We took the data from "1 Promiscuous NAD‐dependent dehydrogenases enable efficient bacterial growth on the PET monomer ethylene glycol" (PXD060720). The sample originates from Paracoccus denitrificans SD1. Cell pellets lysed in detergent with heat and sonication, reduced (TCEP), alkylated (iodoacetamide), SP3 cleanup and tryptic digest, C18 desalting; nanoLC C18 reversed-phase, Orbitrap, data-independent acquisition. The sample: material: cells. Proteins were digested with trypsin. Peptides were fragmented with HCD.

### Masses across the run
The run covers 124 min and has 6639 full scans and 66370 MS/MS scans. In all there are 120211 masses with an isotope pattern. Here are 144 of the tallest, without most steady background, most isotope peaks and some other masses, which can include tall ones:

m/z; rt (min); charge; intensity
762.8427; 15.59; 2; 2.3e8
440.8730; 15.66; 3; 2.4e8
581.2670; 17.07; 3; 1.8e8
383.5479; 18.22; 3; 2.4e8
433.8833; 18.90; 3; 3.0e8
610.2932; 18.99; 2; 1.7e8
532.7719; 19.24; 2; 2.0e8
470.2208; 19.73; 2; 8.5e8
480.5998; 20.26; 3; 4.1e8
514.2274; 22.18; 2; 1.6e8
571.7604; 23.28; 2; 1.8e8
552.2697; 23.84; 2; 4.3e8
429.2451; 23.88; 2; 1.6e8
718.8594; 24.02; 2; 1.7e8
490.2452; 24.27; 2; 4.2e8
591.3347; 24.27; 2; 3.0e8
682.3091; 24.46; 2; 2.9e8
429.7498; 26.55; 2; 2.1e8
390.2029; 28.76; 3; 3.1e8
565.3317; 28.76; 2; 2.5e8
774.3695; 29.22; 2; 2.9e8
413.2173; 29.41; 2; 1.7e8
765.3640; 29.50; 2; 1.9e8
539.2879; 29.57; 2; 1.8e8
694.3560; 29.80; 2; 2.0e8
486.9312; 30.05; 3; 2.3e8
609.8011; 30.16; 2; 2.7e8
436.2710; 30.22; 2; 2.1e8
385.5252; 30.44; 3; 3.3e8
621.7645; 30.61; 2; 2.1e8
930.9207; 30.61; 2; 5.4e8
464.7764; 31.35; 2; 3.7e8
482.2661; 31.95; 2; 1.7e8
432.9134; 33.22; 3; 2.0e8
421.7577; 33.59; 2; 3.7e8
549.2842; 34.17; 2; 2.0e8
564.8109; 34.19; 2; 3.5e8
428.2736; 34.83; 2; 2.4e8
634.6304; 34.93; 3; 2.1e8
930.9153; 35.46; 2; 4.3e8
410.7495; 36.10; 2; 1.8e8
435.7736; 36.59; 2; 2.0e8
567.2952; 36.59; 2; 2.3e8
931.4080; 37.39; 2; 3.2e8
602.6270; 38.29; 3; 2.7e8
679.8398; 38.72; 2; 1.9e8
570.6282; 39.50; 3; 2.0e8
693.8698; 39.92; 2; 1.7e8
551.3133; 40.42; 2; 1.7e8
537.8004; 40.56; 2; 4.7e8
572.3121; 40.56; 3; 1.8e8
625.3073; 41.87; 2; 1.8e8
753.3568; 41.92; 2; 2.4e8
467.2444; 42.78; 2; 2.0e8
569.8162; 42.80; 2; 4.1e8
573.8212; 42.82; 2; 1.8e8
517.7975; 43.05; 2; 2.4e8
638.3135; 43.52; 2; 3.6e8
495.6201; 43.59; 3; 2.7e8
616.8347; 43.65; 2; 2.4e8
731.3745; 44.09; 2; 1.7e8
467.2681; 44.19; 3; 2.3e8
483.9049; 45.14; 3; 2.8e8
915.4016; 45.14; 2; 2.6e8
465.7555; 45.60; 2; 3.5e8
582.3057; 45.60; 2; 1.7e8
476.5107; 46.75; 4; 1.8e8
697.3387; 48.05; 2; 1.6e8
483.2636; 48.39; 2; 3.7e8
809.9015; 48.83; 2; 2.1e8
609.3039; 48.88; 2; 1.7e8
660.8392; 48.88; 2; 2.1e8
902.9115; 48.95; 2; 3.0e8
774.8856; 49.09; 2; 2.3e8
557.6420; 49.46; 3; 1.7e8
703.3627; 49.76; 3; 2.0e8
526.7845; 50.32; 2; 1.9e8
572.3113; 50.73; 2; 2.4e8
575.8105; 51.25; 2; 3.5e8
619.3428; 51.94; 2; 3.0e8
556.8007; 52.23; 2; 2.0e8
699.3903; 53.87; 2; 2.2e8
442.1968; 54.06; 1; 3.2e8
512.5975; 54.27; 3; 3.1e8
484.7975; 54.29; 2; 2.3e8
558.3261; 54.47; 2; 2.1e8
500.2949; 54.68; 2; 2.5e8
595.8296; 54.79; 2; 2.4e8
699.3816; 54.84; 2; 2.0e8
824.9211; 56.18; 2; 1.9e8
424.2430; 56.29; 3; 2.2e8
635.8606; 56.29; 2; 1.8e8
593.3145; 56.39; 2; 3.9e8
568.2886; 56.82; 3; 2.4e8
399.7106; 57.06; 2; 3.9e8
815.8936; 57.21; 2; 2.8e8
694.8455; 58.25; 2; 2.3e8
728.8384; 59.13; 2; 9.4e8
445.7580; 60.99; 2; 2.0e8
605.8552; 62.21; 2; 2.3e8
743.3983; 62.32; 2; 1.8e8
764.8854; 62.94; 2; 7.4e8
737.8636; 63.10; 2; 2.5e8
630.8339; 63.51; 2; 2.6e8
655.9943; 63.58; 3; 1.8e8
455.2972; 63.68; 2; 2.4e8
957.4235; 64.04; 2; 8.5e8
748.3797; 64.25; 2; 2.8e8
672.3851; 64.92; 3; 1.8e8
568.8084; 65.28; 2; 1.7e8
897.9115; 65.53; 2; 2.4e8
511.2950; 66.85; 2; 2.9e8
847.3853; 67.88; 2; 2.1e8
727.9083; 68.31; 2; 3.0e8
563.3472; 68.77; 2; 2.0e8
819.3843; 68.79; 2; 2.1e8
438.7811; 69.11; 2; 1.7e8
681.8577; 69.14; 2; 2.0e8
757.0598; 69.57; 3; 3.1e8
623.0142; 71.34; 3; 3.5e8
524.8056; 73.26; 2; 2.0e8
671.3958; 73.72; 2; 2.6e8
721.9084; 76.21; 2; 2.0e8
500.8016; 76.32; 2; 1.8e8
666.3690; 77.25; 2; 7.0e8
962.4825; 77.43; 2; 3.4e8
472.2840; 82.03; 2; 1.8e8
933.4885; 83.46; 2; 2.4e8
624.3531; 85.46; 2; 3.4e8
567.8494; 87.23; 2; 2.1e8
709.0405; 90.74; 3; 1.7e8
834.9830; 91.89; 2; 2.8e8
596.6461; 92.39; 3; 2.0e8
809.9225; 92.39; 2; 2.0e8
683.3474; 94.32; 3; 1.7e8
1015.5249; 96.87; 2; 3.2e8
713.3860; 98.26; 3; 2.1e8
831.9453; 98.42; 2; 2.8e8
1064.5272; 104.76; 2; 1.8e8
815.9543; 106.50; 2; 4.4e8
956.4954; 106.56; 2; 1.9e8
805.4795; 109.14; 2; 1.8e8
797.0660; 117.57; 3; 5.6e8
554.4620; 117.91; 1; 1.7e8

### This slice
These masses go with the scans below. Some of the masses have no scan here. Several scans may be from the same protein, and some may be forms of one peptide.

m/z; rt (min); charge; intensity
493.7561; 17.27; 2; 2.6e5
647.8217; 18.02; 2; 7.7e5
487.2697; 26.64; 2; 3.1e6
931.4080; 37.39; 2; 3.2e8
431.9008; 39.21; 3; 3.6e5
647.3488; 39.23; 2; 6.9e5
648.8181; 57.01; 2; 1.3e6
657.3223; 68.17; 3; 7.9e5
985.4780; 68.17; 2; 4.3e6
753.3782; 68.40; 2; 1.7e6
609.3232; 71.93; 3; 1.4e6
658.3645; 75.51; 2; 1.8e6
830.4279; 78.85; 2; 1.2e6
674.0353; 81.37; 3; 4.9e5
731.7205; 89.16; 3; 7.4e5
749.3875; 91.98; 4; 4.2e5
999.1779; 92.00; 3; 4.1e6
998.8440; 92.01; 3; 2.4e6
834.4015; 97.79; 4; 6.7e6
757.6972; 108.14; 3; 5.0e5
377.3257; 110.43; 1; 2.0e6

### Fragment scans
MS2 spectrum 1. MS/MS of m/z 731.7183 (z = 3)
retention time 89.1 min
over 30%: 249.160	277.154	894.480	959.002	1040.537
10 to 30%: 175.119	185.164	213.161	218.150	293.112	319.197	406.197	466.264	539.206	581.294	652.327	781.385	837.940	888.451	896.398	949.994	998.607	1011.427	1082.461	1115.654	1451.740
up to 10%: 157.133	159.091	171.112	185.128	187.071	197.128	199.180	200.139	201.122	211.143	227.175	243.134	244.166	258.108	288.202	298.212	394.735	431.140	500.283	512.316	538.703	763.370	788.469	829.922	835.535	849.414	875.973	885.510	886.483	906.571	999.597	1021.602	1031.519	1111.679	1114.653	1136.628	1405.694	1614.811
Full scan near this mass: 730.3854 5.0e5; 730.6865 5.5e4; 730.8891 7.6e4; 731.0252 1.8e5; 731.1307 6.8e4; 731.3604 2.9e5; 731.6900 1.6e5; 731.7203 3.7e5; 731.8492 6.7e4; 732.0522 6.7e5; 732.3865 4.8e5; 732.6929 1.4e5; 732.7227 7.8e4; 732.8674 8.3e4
First choice: IYELLRPLIADDEADFTAK, 0.99
Protein: Imelysin-like domain-containing protein (Pden_1736, A1B2T9)
Peak labels: 218.150 -> y2; 319.197 -> y3; 466.264 -> y4; 581.294 -> y5; 652.327 -> y6; 896.398 -> y8; 1011.427 -> y9; 1082.461 -> y10; 1405.694 -> y13; 837.940 -> y15++; 894.480 -> y16++; 959.002 -> y17++; 1040.537 -> y18++; 277.154 -> b2; 406.197 -> b3; 788.469 -> b6; 394.735 -> b6++; 885.510 -> b7; 998.607 -> b8; 1111.679 -> b9; 200.139 -> y2-H2O; 201.122 -> y2-NH3; 763.370 -> y7-H2O; 949.994 -> y17-H2O++; 1031.519 -> y18-H2O++; 249.160 -> a2; 157.133 -> internal IA-CO; 185.128 -> internal IA; 187.071 -> internal AD; 199.180 -> internal LL-CO; 211.143 -> internal PL; 227.175 -> internal LL; 243.134 -> internal EL; 293.112 -> internal YE; 298.212 -> internal LIA; 431.140 -> internal ADDE; 512.316 -> internal ELLR

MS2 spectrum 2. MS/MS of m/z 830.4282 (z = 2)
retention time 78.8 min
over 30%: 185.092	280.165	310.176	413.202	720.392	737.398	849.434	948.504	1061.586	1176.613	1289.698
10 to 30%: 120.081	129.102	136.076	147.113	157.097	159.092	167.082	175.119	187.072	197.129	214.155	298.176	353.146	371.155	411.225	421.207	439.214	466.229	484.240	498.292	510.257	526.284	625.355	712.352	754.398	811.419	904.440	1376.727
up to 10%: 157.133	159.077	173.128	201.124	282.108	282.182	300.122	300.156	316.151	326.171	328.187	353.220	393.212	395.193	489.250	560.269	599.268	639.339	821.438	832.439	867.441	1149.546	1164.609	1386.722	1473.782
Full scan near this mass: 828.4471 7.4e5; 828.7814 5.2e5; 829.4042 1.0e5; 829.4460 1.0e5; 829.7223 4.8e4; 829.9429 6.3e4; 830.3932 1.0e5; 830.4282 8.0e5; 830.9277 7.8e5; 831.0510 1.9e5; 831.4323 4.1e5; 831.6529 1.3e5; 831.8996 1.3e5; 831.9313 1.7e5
First choice: ADPSLDLVEPLAEYK, 0.99
Protein: Imelysin-like domain-containing protein (Pden_1736, A1B2T9)
Peak labels: 147.113 -> y1; 310.176 -> y2; 439.214 -> y3; 510.257 -> y4; 720.392 -> y6; 849.434 -> y7; 948.504 -> y8; 1061.586 -> y9; 1176.613 -> y10; 1289.698 -> y11; 1376.727 -> y12; 1473.782 -> y13; 737.398 -> y13++; 187.072 -> b2; 371.155 -> b4; 484.240 -> b5; 599.268 -> b6; 712.352 -> b7; 811.419 -> b8; 129.102 -> y1-H2O; 421.207 -> y3-H2O; 353.146 -> b4-H2O; 466.229 -> b5-H2O; 159.077 -> a2; 157.097 -> internal PS-CO; 167.082 -> internal PS-H2O; 173.128 -> internal SL-CO; 185.092 -> internal PS; 201.124 -> internal SL; 280.165 -> internal PSL-H2O; 282.182 -> internal PLA; 298.176 -> internal PSL; 316.151 -> internal SLD; 326.171 -> internal VEP; 328.187 -> internal DLV; 411.225 -> internal EPLA; 413.202 -> internal DPSL; 526.284 -> internal PSLDL; 625.355 -> internal PSLDLV; 136.076 -> imm. Y

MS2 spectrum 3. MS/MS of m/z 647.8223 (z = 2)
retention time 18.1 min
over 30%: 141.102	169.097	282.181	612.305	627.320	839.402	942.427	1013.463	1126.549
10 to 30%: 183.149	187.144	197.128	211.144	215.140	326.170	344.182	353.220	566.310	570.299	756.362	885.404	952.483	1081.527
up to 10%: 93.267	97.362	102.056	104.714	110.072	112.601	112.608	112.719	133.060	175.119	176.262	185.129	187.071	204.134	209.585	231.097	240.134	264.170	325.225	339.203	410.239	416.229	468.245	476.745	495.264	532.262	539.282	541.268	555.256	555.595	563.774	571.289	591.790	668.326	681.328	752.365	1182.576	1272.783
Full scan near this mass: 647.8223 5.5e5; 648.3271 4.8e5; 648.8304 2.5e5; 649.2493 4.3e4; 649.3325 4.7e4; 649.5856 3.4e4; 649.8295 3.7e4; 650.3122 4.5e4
First choice: APIAGEEGPGPSGR, 0.99
Protein: Transcriptional regulator, LysR family (Pden_1173, A1B184)
Peak labels: 175.119 -> y1; 416.229 -> y4; 570.299 -> y6; 627.320 -> y7; 756.362 -> y8; 885.404 -> y9; 942.427 -> y10; 1013.463 -> y11; 1126.549 -> y12; 563.774 -> y12++; 612.305 -> y13++; 169.097 -> b2; 282.181 -> b3; 353.220 -> b4; 410.239 -> b5; 539.282 -> b6; 668.326 -> b7; 264.170 -> b3-H2O; 141.102 -> a2; 325.225 -> a4; 183.149 -> internal PI-CO; 185.129 -> internal IA; 187.071 -> internal GE; 211.144 -> internal PI; 339.203 -> internal PIAG; 468.245 -> internal PIAGE; 102.056 -> imm. E
Probable co-eluting peptide: ITEISADAGPHGK, 2+, precursor 648.33. Ions: 204.134 -> y2; 215.140 -> b2; 344.182 -> b3; 495.264 -> y5; 681.328 -> y7; 752.365 -> y8; 839.402 -> y9; 952.483 -> y10; 1081.527 -> y11; 1182.576 -> y12

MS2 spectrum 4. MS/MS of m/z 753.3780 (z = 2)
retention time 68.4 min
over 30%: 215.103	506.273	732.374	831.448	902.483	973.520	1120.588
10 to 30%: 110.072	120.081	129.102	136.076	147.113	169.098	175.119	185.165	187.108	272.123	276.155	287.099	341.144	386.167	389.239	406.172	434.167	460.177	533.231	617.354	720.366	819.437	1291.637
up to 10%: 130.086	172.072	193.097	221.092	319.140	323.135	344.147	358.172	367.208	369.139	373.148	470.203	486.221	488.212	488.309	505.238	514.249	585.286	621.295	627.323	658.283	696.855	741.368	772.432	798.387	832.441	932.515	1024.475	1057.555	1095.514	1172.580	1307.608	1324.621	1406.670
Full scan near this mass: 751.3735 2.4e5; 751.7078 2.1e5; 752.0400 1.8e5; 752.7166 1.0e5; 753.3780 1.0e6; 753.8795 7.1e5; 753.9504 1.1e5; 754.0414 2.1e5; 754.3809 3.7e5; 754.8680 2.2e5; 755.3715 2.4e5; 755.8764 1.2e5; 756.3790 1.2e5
First choice: VDGNFAAVDEVLEK, 0.99
Protein: Imelysin-like domain-containing protein (Pden_1736, A1B2T9)
Peak labels: 147.113 -> y1; 276.155 -> y2; 389.239 -> y3; 488.309 -> y4; 617.354 -> y5; 732.374 -> y6; 831.448 -> y7; 902.483 -> y8; 973.520 -> y9; 1120.588 -> y10; 1406.670 -> y13; 215.103 -> b2; 272.123 -> b3; 386.167 -> b4; 533.231 -> b5; 129.102 -> y1-H2O; 130.086 -> y1-NH3; 369.139 -> b4-NH3; 658.283 -> b7-NH3; 187.108 -> a2; 358.172 -> a4; 505.238 -> a5; 172.072 -> internal GN; 287.099 -> internal DGN; 319.140 -> internal GNF; 344.147 -> internal VDE; 434.167 -> internal DGNF; 120.081 -> imm. F

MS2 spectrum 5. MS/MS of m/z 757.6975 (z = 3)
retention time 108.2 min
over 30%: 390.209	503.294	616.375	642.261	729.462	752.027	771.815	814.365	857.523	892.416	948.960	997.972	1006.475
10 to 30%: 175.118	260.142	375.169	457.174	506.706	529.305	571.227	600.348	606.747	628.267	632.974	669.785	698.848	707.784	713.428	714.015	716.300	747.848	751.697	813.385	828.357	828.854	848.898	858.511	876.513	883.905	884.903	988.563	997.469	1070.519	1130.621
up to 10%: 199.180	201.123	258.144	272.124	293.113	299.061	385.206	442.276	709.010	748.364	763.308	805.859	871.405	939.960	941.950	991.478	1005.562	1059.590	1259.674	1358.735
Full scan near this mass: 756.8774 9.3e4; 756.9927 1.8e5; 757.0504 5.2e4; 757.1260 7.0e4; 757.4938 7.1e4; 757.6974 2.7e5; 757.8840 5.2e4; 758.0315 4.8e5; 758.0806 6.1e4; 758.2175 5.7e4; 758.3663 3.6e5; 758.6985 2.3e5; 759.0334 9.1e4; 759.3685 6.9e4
First choice: no peptide assigned

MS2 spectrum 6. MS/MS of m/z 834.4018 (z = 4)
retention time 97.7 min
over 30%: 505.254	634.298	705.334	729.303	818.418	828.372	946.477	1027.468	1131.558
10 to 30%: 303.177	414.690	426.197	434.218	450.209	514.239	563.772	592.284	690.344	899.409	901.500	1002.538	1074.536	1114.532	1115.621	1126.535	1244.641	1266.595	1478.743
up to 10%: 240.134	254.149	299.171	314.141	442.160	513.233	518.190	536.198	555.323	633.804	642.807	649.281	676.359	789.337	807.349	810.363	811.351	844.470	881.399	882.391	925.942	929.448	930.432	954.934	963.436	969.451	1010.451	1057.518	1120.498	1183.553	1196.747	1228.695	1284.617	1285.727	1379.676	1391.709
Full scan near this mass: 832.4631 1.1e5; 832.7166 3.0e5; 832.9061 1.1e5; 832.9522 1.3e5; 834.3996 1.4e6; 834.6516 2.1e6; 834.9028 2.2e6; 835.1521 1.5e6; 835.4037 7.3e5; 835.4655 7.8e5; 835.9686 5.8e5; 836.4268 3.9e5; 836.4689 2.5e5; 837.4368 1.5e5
First choice: no confident match

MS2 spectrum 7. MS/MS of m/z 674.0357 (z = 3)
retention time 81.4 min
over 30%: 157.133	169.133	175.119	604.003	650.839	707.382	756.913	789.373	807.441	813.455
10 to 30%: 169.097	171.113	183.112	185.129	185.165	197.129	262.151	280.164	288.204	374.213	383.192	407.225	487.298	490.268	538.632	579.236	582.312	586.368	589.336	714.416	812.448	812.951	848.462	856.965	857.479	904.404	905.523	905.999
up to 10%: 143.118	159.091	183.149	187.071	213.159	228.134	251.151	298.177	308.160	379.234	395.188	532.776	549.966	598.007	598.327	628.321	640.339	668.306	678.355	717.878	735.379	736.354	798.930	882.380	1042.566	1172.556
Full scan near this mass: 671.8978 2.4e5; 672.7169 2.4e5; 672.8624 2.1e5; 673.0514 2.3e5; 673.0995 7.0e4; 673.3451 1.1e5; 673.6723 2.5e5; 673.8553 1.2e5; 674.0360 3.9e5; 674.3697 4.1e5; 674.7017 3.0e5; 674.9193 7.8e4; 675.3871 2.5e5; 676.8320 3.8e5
First choice: no reliable match

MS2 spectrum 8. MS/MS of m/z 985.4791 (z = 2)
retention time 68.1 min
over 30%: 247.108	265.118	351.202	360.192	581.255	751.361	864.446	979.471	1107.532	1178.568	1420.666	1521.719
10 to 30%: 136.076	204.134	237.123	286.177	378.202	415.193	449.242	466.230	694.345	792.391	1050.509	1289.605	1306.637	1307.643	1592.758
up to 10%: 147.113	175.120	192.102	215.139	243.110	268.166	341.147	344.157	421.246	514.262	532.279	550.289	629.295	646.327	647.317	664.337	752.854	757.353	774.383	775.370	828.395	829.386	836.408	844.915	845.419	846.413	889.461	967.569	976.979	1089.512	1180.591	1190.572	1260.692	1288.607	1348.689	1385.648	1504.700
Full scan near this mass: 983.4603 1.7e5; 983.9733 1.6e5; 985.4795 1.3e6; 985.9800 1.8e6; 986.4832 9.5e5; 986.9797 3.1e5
First choice: YTLATNQAGADLGIDDFGK, 0.99
Protein: Substrate-binding region of ABC-type glycine betaine transport system (Pden_1899, A1B3A0)
Peak labels: 147.113 -> y1; 204.134 -> y2; 351.202 -> y3; 466.230 -> y4; 581.255 -> y5; 694.345 -> y6; 751.361 -> y7; 864.446 -> y8; 979.471 -> y9; 1050.509 -> y10; 1107.532 -> y11; 1178.568 -> y12; 1306.637 -> y13; 1420.666 -> y14; 1521.719 -> y15; 1592.758 -> y16; 265.118 -> b2; 378.202 -> b3; 449.242 -> b4; 550.289 -> b5; 664.337 -> b6; 792.391 -> b7; 1089.512 -> y11-H2O; 1288.607 -> y13-H2O; 1289.605 -> y13-NH3; 752.854 -> y15-NH3++; 844.915 -> y17-NH3++; 247.108 -> b2-H2O; 360.192 -> b3-H2O; 532.279 -> b5-H2O; 646.327 -> b6-H2O; 774.383 -> b7-H2O; 775.370 -> b7-NH3; 845.419 -> b8-H2O; 237.123 -> a2; 421.246 -> a4; 215.139 -> internal TL; 243.110 -> internal NQ; 268.166 -> internal TLA-H2O; 286.177 -> internal TLA; 344.157 -> internal TNQ; 415.193 -> internal ATNQ; 136.076 -> imm. Y; 1307.643 -> y13 isotope

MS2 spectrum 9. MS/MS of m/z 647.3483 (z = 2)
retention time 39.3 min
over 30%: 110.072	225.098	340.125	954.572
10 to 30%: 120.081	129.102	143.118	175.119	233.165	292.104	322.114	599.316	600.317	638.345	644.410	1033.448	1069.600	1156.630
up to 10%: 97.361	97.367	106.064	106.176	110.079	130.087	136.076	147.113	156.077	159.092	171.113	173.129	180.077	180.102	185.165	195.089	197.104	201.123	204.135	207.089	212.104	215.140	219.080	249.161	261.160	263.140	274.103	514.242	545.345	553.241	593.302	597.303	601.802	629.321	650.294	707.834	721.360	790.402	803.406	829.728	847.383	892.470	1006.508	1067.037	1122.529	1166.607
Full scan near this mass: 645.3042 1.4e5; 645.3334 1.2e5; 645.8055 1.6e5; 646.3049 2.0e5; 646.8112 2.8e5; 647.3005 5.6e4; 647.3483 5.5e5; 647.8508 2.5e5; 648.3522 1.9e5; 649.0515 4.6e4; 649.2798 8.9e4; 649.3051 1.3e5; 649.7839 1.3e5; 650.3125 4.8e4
First choice: HSDPNVVGTVLR, 0.99
Protein: Transcriptional regulator, LysR family (Pden_1173, A1B184)
Peak labels: 175.119 -> y1; 545.345 -> y5; 644.410 -> y6; 954.572 -> y9; 1069.600 -> y10; 1156.630 -> y11; 225.098 -> b2; 340.125 -> b3; 650.294 -> b6; 207.089 -> b2-H2O; 322.114 -> b3-H2O; 197.104 -> a2; 638.345 -> prec-H2O++; 173.129 -> internal TV-CO; 201.123 -> internal TV; 212.104 -> internal PN; 110.072 -> imm. H

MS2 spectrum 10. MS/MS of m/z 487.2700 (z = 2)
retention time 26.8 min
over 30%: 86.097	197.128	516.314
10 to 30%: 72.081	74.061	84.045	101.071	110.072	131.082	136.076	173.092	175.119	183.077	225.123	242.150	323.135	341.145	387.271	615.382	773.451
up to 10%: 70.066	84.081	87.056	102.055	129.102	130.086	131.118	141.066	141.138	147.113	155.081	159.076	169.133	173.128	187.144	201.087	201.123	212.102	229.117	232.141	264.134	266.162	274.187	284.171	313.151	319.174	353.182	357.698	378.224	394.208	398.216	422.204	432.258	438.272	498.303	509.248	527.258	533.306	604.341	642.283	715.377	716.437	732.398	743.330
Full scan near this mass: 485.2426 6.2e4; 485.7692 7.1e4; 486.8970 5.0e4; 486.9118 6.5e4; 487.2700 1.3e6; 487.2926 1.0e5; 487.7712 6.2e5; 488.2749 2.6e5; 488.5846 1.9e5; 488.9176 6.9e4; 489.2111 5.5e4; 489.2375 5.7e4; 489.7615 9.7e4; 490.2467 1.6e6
First choice: EAGTVEIVR, 0.99
Protein: Substrate-binding region of ABC-type glycine betaine transport system (Pden_1899, A1B3A0)
Peak labels: 175.119 -> y1; 274.187 -> y2; 387.271 -> y3; 516.314 -> y4; 615.382 -> y5; 716.437 -> y6; 773.451 -> y7; 201.087 -> b2; 498.303 -> y4-H2O; 378.224 -> y7-H2O++; 183.077 -> b2-H2O; 341.145 -> b4-H2O; 102.055 -> a1; 173.092 -> a2; 131.082 -> internal GT-CO; 141.066 -> internal GT-H2O; 159.076 -> internal GT; 173.128 -> internal TV-CO; 201.123 -> internal TV; 229.117 -> internal VE; 72.081 -> imm. V; 74.061 -> imm. T; 84.045 -> imm. E-H2O; 86.097 -> imm. L/I

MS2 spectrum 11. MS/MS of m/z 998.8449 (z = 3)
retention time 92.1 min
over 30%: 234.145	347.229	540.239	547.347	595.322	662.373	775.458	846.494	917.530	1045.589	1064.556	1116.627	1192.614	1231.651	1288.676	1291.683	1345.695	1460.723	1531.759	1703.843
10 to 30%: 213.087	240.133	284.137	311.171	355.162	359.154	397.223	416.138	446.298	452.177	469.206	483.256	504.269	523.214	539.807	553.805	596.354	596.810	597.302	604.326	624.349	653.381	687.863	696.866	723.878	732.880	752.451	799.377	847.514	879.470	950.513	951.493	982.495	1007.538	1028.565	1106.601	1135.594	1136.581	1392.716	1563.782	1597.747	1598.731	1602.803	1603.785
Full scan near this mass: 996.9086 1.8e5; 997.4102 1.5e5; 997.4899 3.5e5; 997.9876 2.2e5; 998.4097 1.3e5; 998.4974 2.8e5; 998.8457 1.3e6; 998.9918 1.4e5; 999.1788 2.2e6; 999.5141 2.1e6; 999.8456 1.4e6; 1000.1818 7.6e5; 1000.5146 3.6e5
First choice: ANPDAAKPWIAGVTAADGGDAQAALDTVLSK, 0.99
Protein: Substrate-binding region of ABC-type glycine betaine transport system (Pden_1899, A1B3A0)
Peak labels: 234.145 -> y2; 347.229 -> y3; 446.298 -> y4; 547.347 -> y5; 662.373 -> y6; 775.458 -> y7; 846.494 -> y8; 917.530 -> y9; 1045.589 -> y10; 1116.627 -> y11; 1231.651 -> y12; 1288.676 -> y13; 1345.695 -> y14; 1460.723 -> y15; 1531.759 -> y16; 1602.803 -> y17; 1703.843 -> y18; 469.206 -> b5; 540.239 -> b6; 1064.556 -> b10; 1135.594 -> b11; 1192.614 -> b12; 596.810 -> b12++; 1291.683 -> b13; 1392.716 -> b14; 696.866 -> b14++; 1028.565 -> y10-NH3; 452.177 -> b5-NH3; 523.214 -> b6-NH3; 687.863 -> b14-H2O++; 723.878 -> b15-NH3++; 213.087 -> internal PD; 284.137 -> internal PW; 355.162 -> internal PDAA; 359.154 -> internal TAAD; 397.223 -> internal PWI; 483.256 -> internal PDAAK; 624.349 -> internal PWIAGV

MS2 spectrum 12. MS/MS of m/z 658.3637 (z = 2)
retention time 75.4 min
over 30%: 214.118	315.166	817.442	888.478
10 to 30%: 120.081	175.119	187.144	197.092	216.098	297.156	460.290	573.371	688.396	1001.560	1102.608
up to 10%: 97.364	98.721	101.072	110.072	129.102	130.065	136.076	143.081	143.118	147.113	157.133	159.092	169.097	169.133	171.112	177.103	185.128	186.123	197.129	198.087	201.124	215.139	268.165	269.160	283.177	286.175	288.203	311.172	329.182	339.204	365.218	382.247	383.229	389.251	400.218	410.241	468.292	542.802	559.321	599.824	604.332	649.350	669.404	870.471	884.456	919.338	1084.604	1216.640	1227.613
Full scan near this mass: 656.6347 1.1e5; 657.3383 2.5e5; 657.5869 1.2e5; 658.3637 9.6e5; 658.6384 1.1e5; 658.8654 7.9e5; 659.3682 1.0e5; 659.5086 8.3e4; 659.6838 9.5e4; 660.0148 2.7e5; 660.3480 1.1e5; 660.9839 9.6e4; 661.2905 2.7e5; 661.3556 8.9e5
First choice: VNTLAEDLATLR, 0.99
Protein: Imelysin-like domain-containing protein (Pden_1736, A1B2T9)
Peak labels: 175.119 -> y1; 288.203 -> y2; 389.251 -> y3; 460.290 -> y4; 573.371 -> y5; 688.396 -> y6; 817.442 -> y7; 888.478 -> y8; 1001.560 -> y9; 1102.608 -> y10; 214.118 -> b2; 315.166 -> b3; 400.218 -> y7-H2O++; 870.471 -> y8-H2O; 1084.604 -> y10-H2O; 542.802 -> y10-H2O++; 599.824 -> y11-H2O++; 197.092 -> b2-NH3; 297.156 -> b3-H2O; 410.241 -> b4-H2O; 186.123 -> a2; 157.133 -> internal LA-CO; 185.128 -> internal LA; 187.144 -> internal TL-CO; 197.129 -> internal TL-H2O; 198.087 -> internal NT-H2O; 215.139 -> internal TL; 216.098 -> internal NT; 268.165 -> internal TLA-H2O; 286.175 -> internal TLA; 311.172 -> internal NTL-H2O; 329.182 -> internal NTL

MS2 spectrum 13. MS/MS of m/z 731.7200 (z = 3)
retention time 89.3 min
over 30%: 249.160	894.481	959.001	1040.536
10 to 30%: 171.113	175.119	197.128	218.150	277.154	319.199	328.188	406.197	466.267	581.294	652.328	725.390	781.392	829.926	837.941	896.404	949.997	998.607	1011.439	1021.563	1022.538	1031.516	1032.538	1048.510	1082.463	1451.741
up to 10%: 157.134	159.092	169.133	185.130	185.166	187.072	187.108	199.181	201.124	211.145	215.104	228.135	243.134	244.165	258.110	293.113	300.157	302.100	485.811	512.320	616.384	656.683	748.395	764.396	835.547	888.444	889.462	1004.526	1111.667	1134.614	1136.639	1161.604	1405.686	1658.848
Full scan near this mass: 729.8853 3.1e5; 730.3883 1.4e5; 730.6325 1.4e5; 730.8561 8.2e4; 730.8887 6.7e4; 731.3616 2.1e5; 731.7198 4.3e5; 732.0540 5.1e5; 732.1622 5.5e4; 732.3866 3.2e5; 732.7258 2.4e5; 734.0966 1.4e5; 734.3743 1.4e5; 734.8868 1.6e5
The same precursor as scan 1 and at about the same time. The peaks in common include that scan's y6, y8, y10, y13, y15++, y16++, y17++ and y18++.
First choice: IYELLRPLIADDEADFTAK, 0.99
Protein: Imelysin-like domain-containing protein (Pden_1736, A1B2T9)
Peak labels: 218.150 -> y2; 319.199 -> y3; 466.267 -> y4; 581.294 -> y5; 652.328 -> y6; 896.404 -> y8; 1082.463 -> y10; 1405.686 -> y13; 781.392 -> y14++; 837.941 -> y15++; 894.481 -> y16++; 959.001 -> y17++; 1040.536 -> y18++; 277.154 -> b2; 406.197 -> b3; 998.607 -> b8; 201.124 -> y2-NH3; 949.997 -> y17-H2O++; 249.160 -> a2; 157.134 -> internal IA-CO; 185.130 -> internal IA; 187.072 -> internal AD; 211.145 -> internal PL; 243.134 -> internal EL; 293.113 -> internal YE; 300.157 -> internal IAD; 302.100 -> internal ADD; 512.320 -> internal ELLR

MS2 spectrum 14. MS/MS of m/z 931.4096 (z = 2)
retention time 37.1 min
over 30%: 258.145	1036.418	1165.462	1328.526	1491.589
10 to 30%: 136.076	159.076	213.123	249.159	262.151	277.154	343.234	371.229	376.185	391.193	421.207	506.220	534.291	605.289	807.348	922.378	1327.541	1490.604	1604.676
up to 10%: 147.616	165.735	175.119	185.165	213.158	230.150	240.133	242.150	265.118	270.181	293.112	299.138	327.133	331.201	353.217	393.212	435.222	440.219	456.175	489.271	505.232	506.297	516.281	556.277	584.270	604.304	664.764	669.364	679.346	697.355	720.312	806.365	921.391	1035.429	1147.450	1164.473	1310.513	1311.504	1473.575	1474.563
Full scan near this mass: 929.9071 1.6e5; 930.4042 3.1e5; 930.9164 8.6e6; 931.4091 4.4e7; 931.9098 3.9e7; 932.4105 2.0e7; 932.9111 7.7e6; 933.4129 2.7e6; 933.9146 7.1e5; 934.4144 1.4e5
First choice: TGVIYYENDSDVNESR as its M+1 isotope, 0.90
Protein: Outer membrane porin (Pden_2763, A1B5Q3)
Peak labels: 175.119 -> y1; 262.151 -> y2; 391.193 -> y3; 505.232 -> y4; 604.304 -> y5; 806.365 -> y7; 921.391 -> y8; 1035.429 -> y9; 1164.473 -> y10; 1327.541 -> y11; 1490.604 -> y12; 159.076 -> b2; 258.145 -> b3; 371.229 -> b4; 534.291 -> b5; 697.355 -> b6; 1147.450 -> y10-NH3; 1310.513 -> y11-NH3; 1473.575 -> y12-NH3; 240.133 -> b3-H2O; 353.217 -> b4-H2O; 516.281 -> b5-H2O; 679.346 -> b6-H2O; 230.150 -> a3; 343.234 -> a4; 506.297 -> a5; 669.364 -> a6; 270.181 -> internal GVI; 440.219 -> internal IYY; 456.175 -> internal YYE; 136.076 -> imm. Y

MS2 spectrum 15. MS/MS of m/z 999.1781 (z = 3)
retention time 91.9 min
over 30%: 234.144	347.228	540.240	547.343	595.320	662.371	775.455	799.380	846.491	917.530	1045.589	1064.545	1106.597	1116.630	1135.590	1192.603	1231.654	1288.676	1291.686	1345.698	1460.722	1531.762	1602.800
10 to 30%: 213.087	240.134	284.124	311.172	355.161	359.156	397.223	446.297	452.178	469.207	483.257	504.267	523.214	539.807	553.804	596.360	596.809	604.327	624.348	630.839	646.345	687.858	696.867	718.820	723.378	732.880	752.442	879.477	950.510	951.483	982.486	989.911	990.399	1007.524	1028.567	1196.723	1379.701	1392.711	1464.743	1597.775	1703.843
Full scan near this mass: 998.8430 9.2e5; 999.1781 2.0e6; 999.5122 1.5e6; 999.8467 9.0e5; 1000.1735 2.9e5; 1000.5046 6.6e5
First choice: ANPDAAKPWIAGVTAADGGDAQAALDTVLSK as its M+1 isotope, 0.99
Protein: Substrate-binding region of ABC-type glycine betaine transport system (Pden_1899, A1B3A0)
Peak labels: 234.144 -> y2; 347.228 -> y3; 446.297 -> y4; 547.343 -> y5; 662.371 -> y6; 775.455 -> y7; 846.491 -> y8; 917.530 -> y9; 1045.589 -> y10; 1116.630 -> y11; 1231.654 -> y12; 1288.676 -> y13; 1345.698 -> y14; 1460.722 -> y15; 1531.762 -> y16; 1602.800 -> y17; 1703.843 -> y18; 469.207 -> b5; 540.240 -> b6; 1064.545 -> b10; 1135.590 -> b11; 1192.603 -> b12; 596.809 -> b12++; 1291.686 -> b13; 646.345 -> b13++; 1392.711 -> b14; 696.867 -> b14++; 1028.567 -> y10-NH3; 452.178 -> b5-NH3; 523.214 -> b6-NH3; 687.858 -> b14-H2O++; 723.378 -> b15-H2O++; 213.087 -> internal PD; 284.124 -> internal PDA; 355.161 -> internal PDAA; 359.156 -> internal TAAD; 397.223 -> internal PWI; 483.257 -> internal PDAAK; 624.348 -> internal PWIAGV

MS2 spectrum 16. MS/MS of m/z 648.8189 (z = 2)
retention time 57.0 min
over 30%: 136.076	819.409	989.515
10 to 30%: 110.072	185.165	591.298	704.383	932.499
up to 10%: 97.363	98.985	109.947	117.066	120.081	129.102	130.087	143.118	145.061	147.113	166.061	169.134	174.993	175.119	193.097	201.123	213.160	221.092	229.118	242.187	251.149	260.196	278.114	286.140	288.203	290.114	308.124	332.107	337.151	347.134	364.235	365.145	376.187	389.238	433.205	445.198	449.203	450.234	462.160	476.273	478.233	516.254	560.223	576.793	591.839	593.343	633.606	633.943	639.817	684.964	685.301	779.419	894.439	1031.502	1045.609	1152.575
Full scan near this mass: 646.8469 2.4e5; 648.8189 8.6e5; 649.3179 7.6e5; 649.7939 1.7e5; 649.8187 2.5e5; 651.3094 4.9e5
First choice: SGYGLDIDSELK, 0.99
Protein: Imidazolonepropionase (hutI, A1AZX8)
Peak labels: 147.113 -> y1; 260.196 -> y2; 389.238 -> y3; 476.273 -> y4; 591.298 -> y5; 704.383 -> y6; 819.409 -> y7; 932.499 -> y8; 989.515 -> y9; 1152.575 -> y10; 576.793 -> y10++; 145.061 -> b2; 308.124 -> b3; 365.145 -> b4; 478.233 -> b5; 129.102 -> y1-H2O; 130.087 -> y1-NH3; 242.187 -> y2-H2O; 290.114 -> b3-H2O; 347.134 -> b4-H2O; 117.066 -> a2; 337.151 -> a4; 450.234 -> a5; 639.817 -> prec-H2O++; 193.097 -> internal GY-CO; 201.123 -> internal LD-CO; 221.092 -> internal GY; 229.118 -> internal LD; 278.114 -> internal GYG; 286.140 -> internal GLD; 332.107 -> internal DSE; 449.203 -> internal YGLD; 136.076 -> imm. Y

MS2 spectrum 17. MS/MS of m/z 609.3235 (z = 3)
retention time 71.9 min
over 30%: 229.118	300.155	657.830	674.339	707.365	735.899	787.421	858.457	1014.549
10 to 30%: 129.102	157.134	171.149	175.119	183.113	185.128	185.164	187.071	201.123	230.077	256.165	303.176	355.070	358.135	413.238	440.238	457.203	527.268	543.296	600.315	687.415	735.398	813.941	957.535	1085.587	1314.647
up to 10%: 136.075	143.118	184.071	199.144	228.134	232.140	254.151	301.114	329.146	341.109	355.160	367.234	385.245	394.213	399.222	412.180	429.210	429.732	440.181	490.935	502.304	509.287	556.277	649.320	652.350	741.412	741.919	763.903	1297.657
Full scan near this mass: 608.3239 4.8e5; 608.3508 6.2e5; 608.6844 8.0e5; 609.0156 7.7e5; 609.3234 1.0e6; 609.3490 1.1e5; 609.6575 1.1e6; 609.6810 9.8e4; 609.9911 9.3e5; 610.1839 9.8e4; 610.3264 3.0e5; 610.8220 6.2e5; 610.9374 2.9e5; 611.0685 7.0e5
First choice: none found

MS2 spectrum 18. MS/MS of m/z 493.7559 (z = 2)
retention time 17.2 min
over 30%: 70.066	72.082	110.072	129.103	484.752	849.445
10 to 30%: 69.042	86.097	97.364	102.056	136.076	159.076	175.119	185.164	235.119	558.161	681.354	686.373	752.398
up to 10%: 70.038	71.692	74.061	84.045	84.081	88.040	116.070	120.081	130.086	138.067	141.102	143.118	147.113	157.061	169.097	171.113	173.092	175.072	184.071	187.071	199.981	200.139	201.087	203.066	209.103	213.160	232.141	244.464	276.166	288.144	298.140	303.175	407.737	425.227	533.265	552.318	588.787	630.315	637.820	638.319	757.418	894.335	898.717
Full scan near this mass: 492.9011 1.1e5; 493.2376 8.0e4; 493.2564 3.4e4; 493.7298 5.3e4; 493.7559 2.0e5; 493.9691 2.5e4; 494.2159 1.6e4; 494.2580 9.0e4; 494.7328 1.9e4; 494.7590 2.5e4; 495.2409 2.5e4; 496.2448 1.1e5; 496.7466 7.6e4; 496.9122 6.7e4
First choice: HPAELTYR, 0.99
Protein: Imidazolonepropionase (hutI, A1AZX8)
Peak labels: 175.119 -> y1; 552.318 -> y4; 681.354 -> y5; 752.398 -> y6; 849.445 -> y7; 425.227 -> y7++; 235.119 -> b2; 288.144 -> b3-H2O; 484.752 -> prec-H2O++; 141.102 -> internal PA-CO; 169.097 -> internal PA; 173.092 -> internal AE-CO; 201.087 -> internal AE; 298.140 -> internal PAE; 70.066 -> imm. P; 74.061 -> imm. T; 84.045 -> imm. E-H2O; 86.097 -> imm. L/I; 102.056 -> imm. E; 110.072 -> imm. H; 136.076 -> imm. Y

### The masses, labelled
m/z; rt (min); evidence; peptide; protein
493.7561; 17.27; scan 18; HPAELTYR; hutI
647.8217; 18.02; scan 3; APIAGEEGPGPSGR; Transcriptional regulator, LysR family (A1B184)
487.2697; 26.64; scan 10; EAGTVEIVR; Substrate-binding region of ABC-type glycine betaine transport system (A1B3A0)
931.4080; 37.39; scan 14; TGVIYYENDSDVNESR as its M+1 isotope; Outer membrane porin (A1B5Q3)
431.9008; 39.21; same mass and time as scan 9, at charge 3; HSDPNVVGTVLR; Transcriptional regulator, LysR family (A1B184)
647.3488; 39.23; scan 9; HSDPNVVGTVLR; Transcriptional regulator, LysR family (A1B184)
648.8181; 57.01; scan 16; SGYGLDIDSELK; hutI
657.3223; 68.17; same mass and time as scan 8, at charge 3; YTLATNQAGADLGIDDFGK; Substrate-binding region of ABC-type glycine betaine transport system (A1B3A0)
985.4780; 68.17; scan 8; YTLATNQAGADLGIDDFGK; Substrate-binding region of ABC-type glycine betaine transport system (A1B3A0)
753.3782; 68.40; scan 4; VDGNFAAVDEVLEK; Imelysin-like domain-containing protein (A1B2T9)
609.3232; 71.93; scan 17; unassigned; -
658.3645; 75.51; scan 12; VNTLAEDLATLR; Imelysin-like domain-containing protein (A1B2T9)
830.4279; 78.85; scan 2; ADPSLDLVEPLAEYK; Imelysin-like domain-containing protein (A1B2T9)
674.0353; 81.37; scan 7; unassigned; -
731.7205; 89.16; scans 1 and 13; IYELLRPLIADDEADFTAK; Imelysin-like domain-containing protein (A1B2T9)
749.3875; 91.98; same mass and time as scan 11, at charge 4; ANPDAAKPWIAGVTAADGGDAQAALDTVLSK; Substrate-binding region of ABC-type glycine betaine transport system (A1B3A0)
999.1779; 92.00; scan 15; ANPDAAKPWIAGVTAADGGDAQAALDTVLSK as its M+1 isotope; Substrate-binding region of ABC-type glycine betaine transport system (A1B3A0)
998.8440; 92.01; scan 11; ANPDAAKPWIAGVTAADGGDAQAALDTVLSK; Substrate-binding region of ABC-type glycine betaine transport system (A1B3A0)
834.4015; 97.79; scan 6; unassigned; -
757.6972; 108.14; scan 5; unassigned; -
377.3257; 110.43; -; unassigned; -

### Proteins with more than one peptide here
- Scans 1, 2, 4, 12 and 13: 4 peptides of Imelysin-like domain-containing protein (Pden_1736, A1B2T9). These scans cover residues 25-39, 200-232 and 258-269 of its 275 residues.
- Scans 3 and 9: 2 peptides of Transcriptional regulator, LysR family (Pden_1173, A1B184). These scans cover residues 150-161 and 306-319 of its 319 residues.
- Scans 8, 10, 11 and 15: 3 peptides of Substrate-binding region of ABC-type glycine betaine transport system (Pden_1899, A1B3A0). These scans cover residues 102-110, 118-136 and 287-317 of its 317 residues.
- Scans 16 and 18: 2 peptides of Imidazolonepropionase (hutI, A1AZX8). These scans cover residues 138-149 and 377-384 of its 400 residues.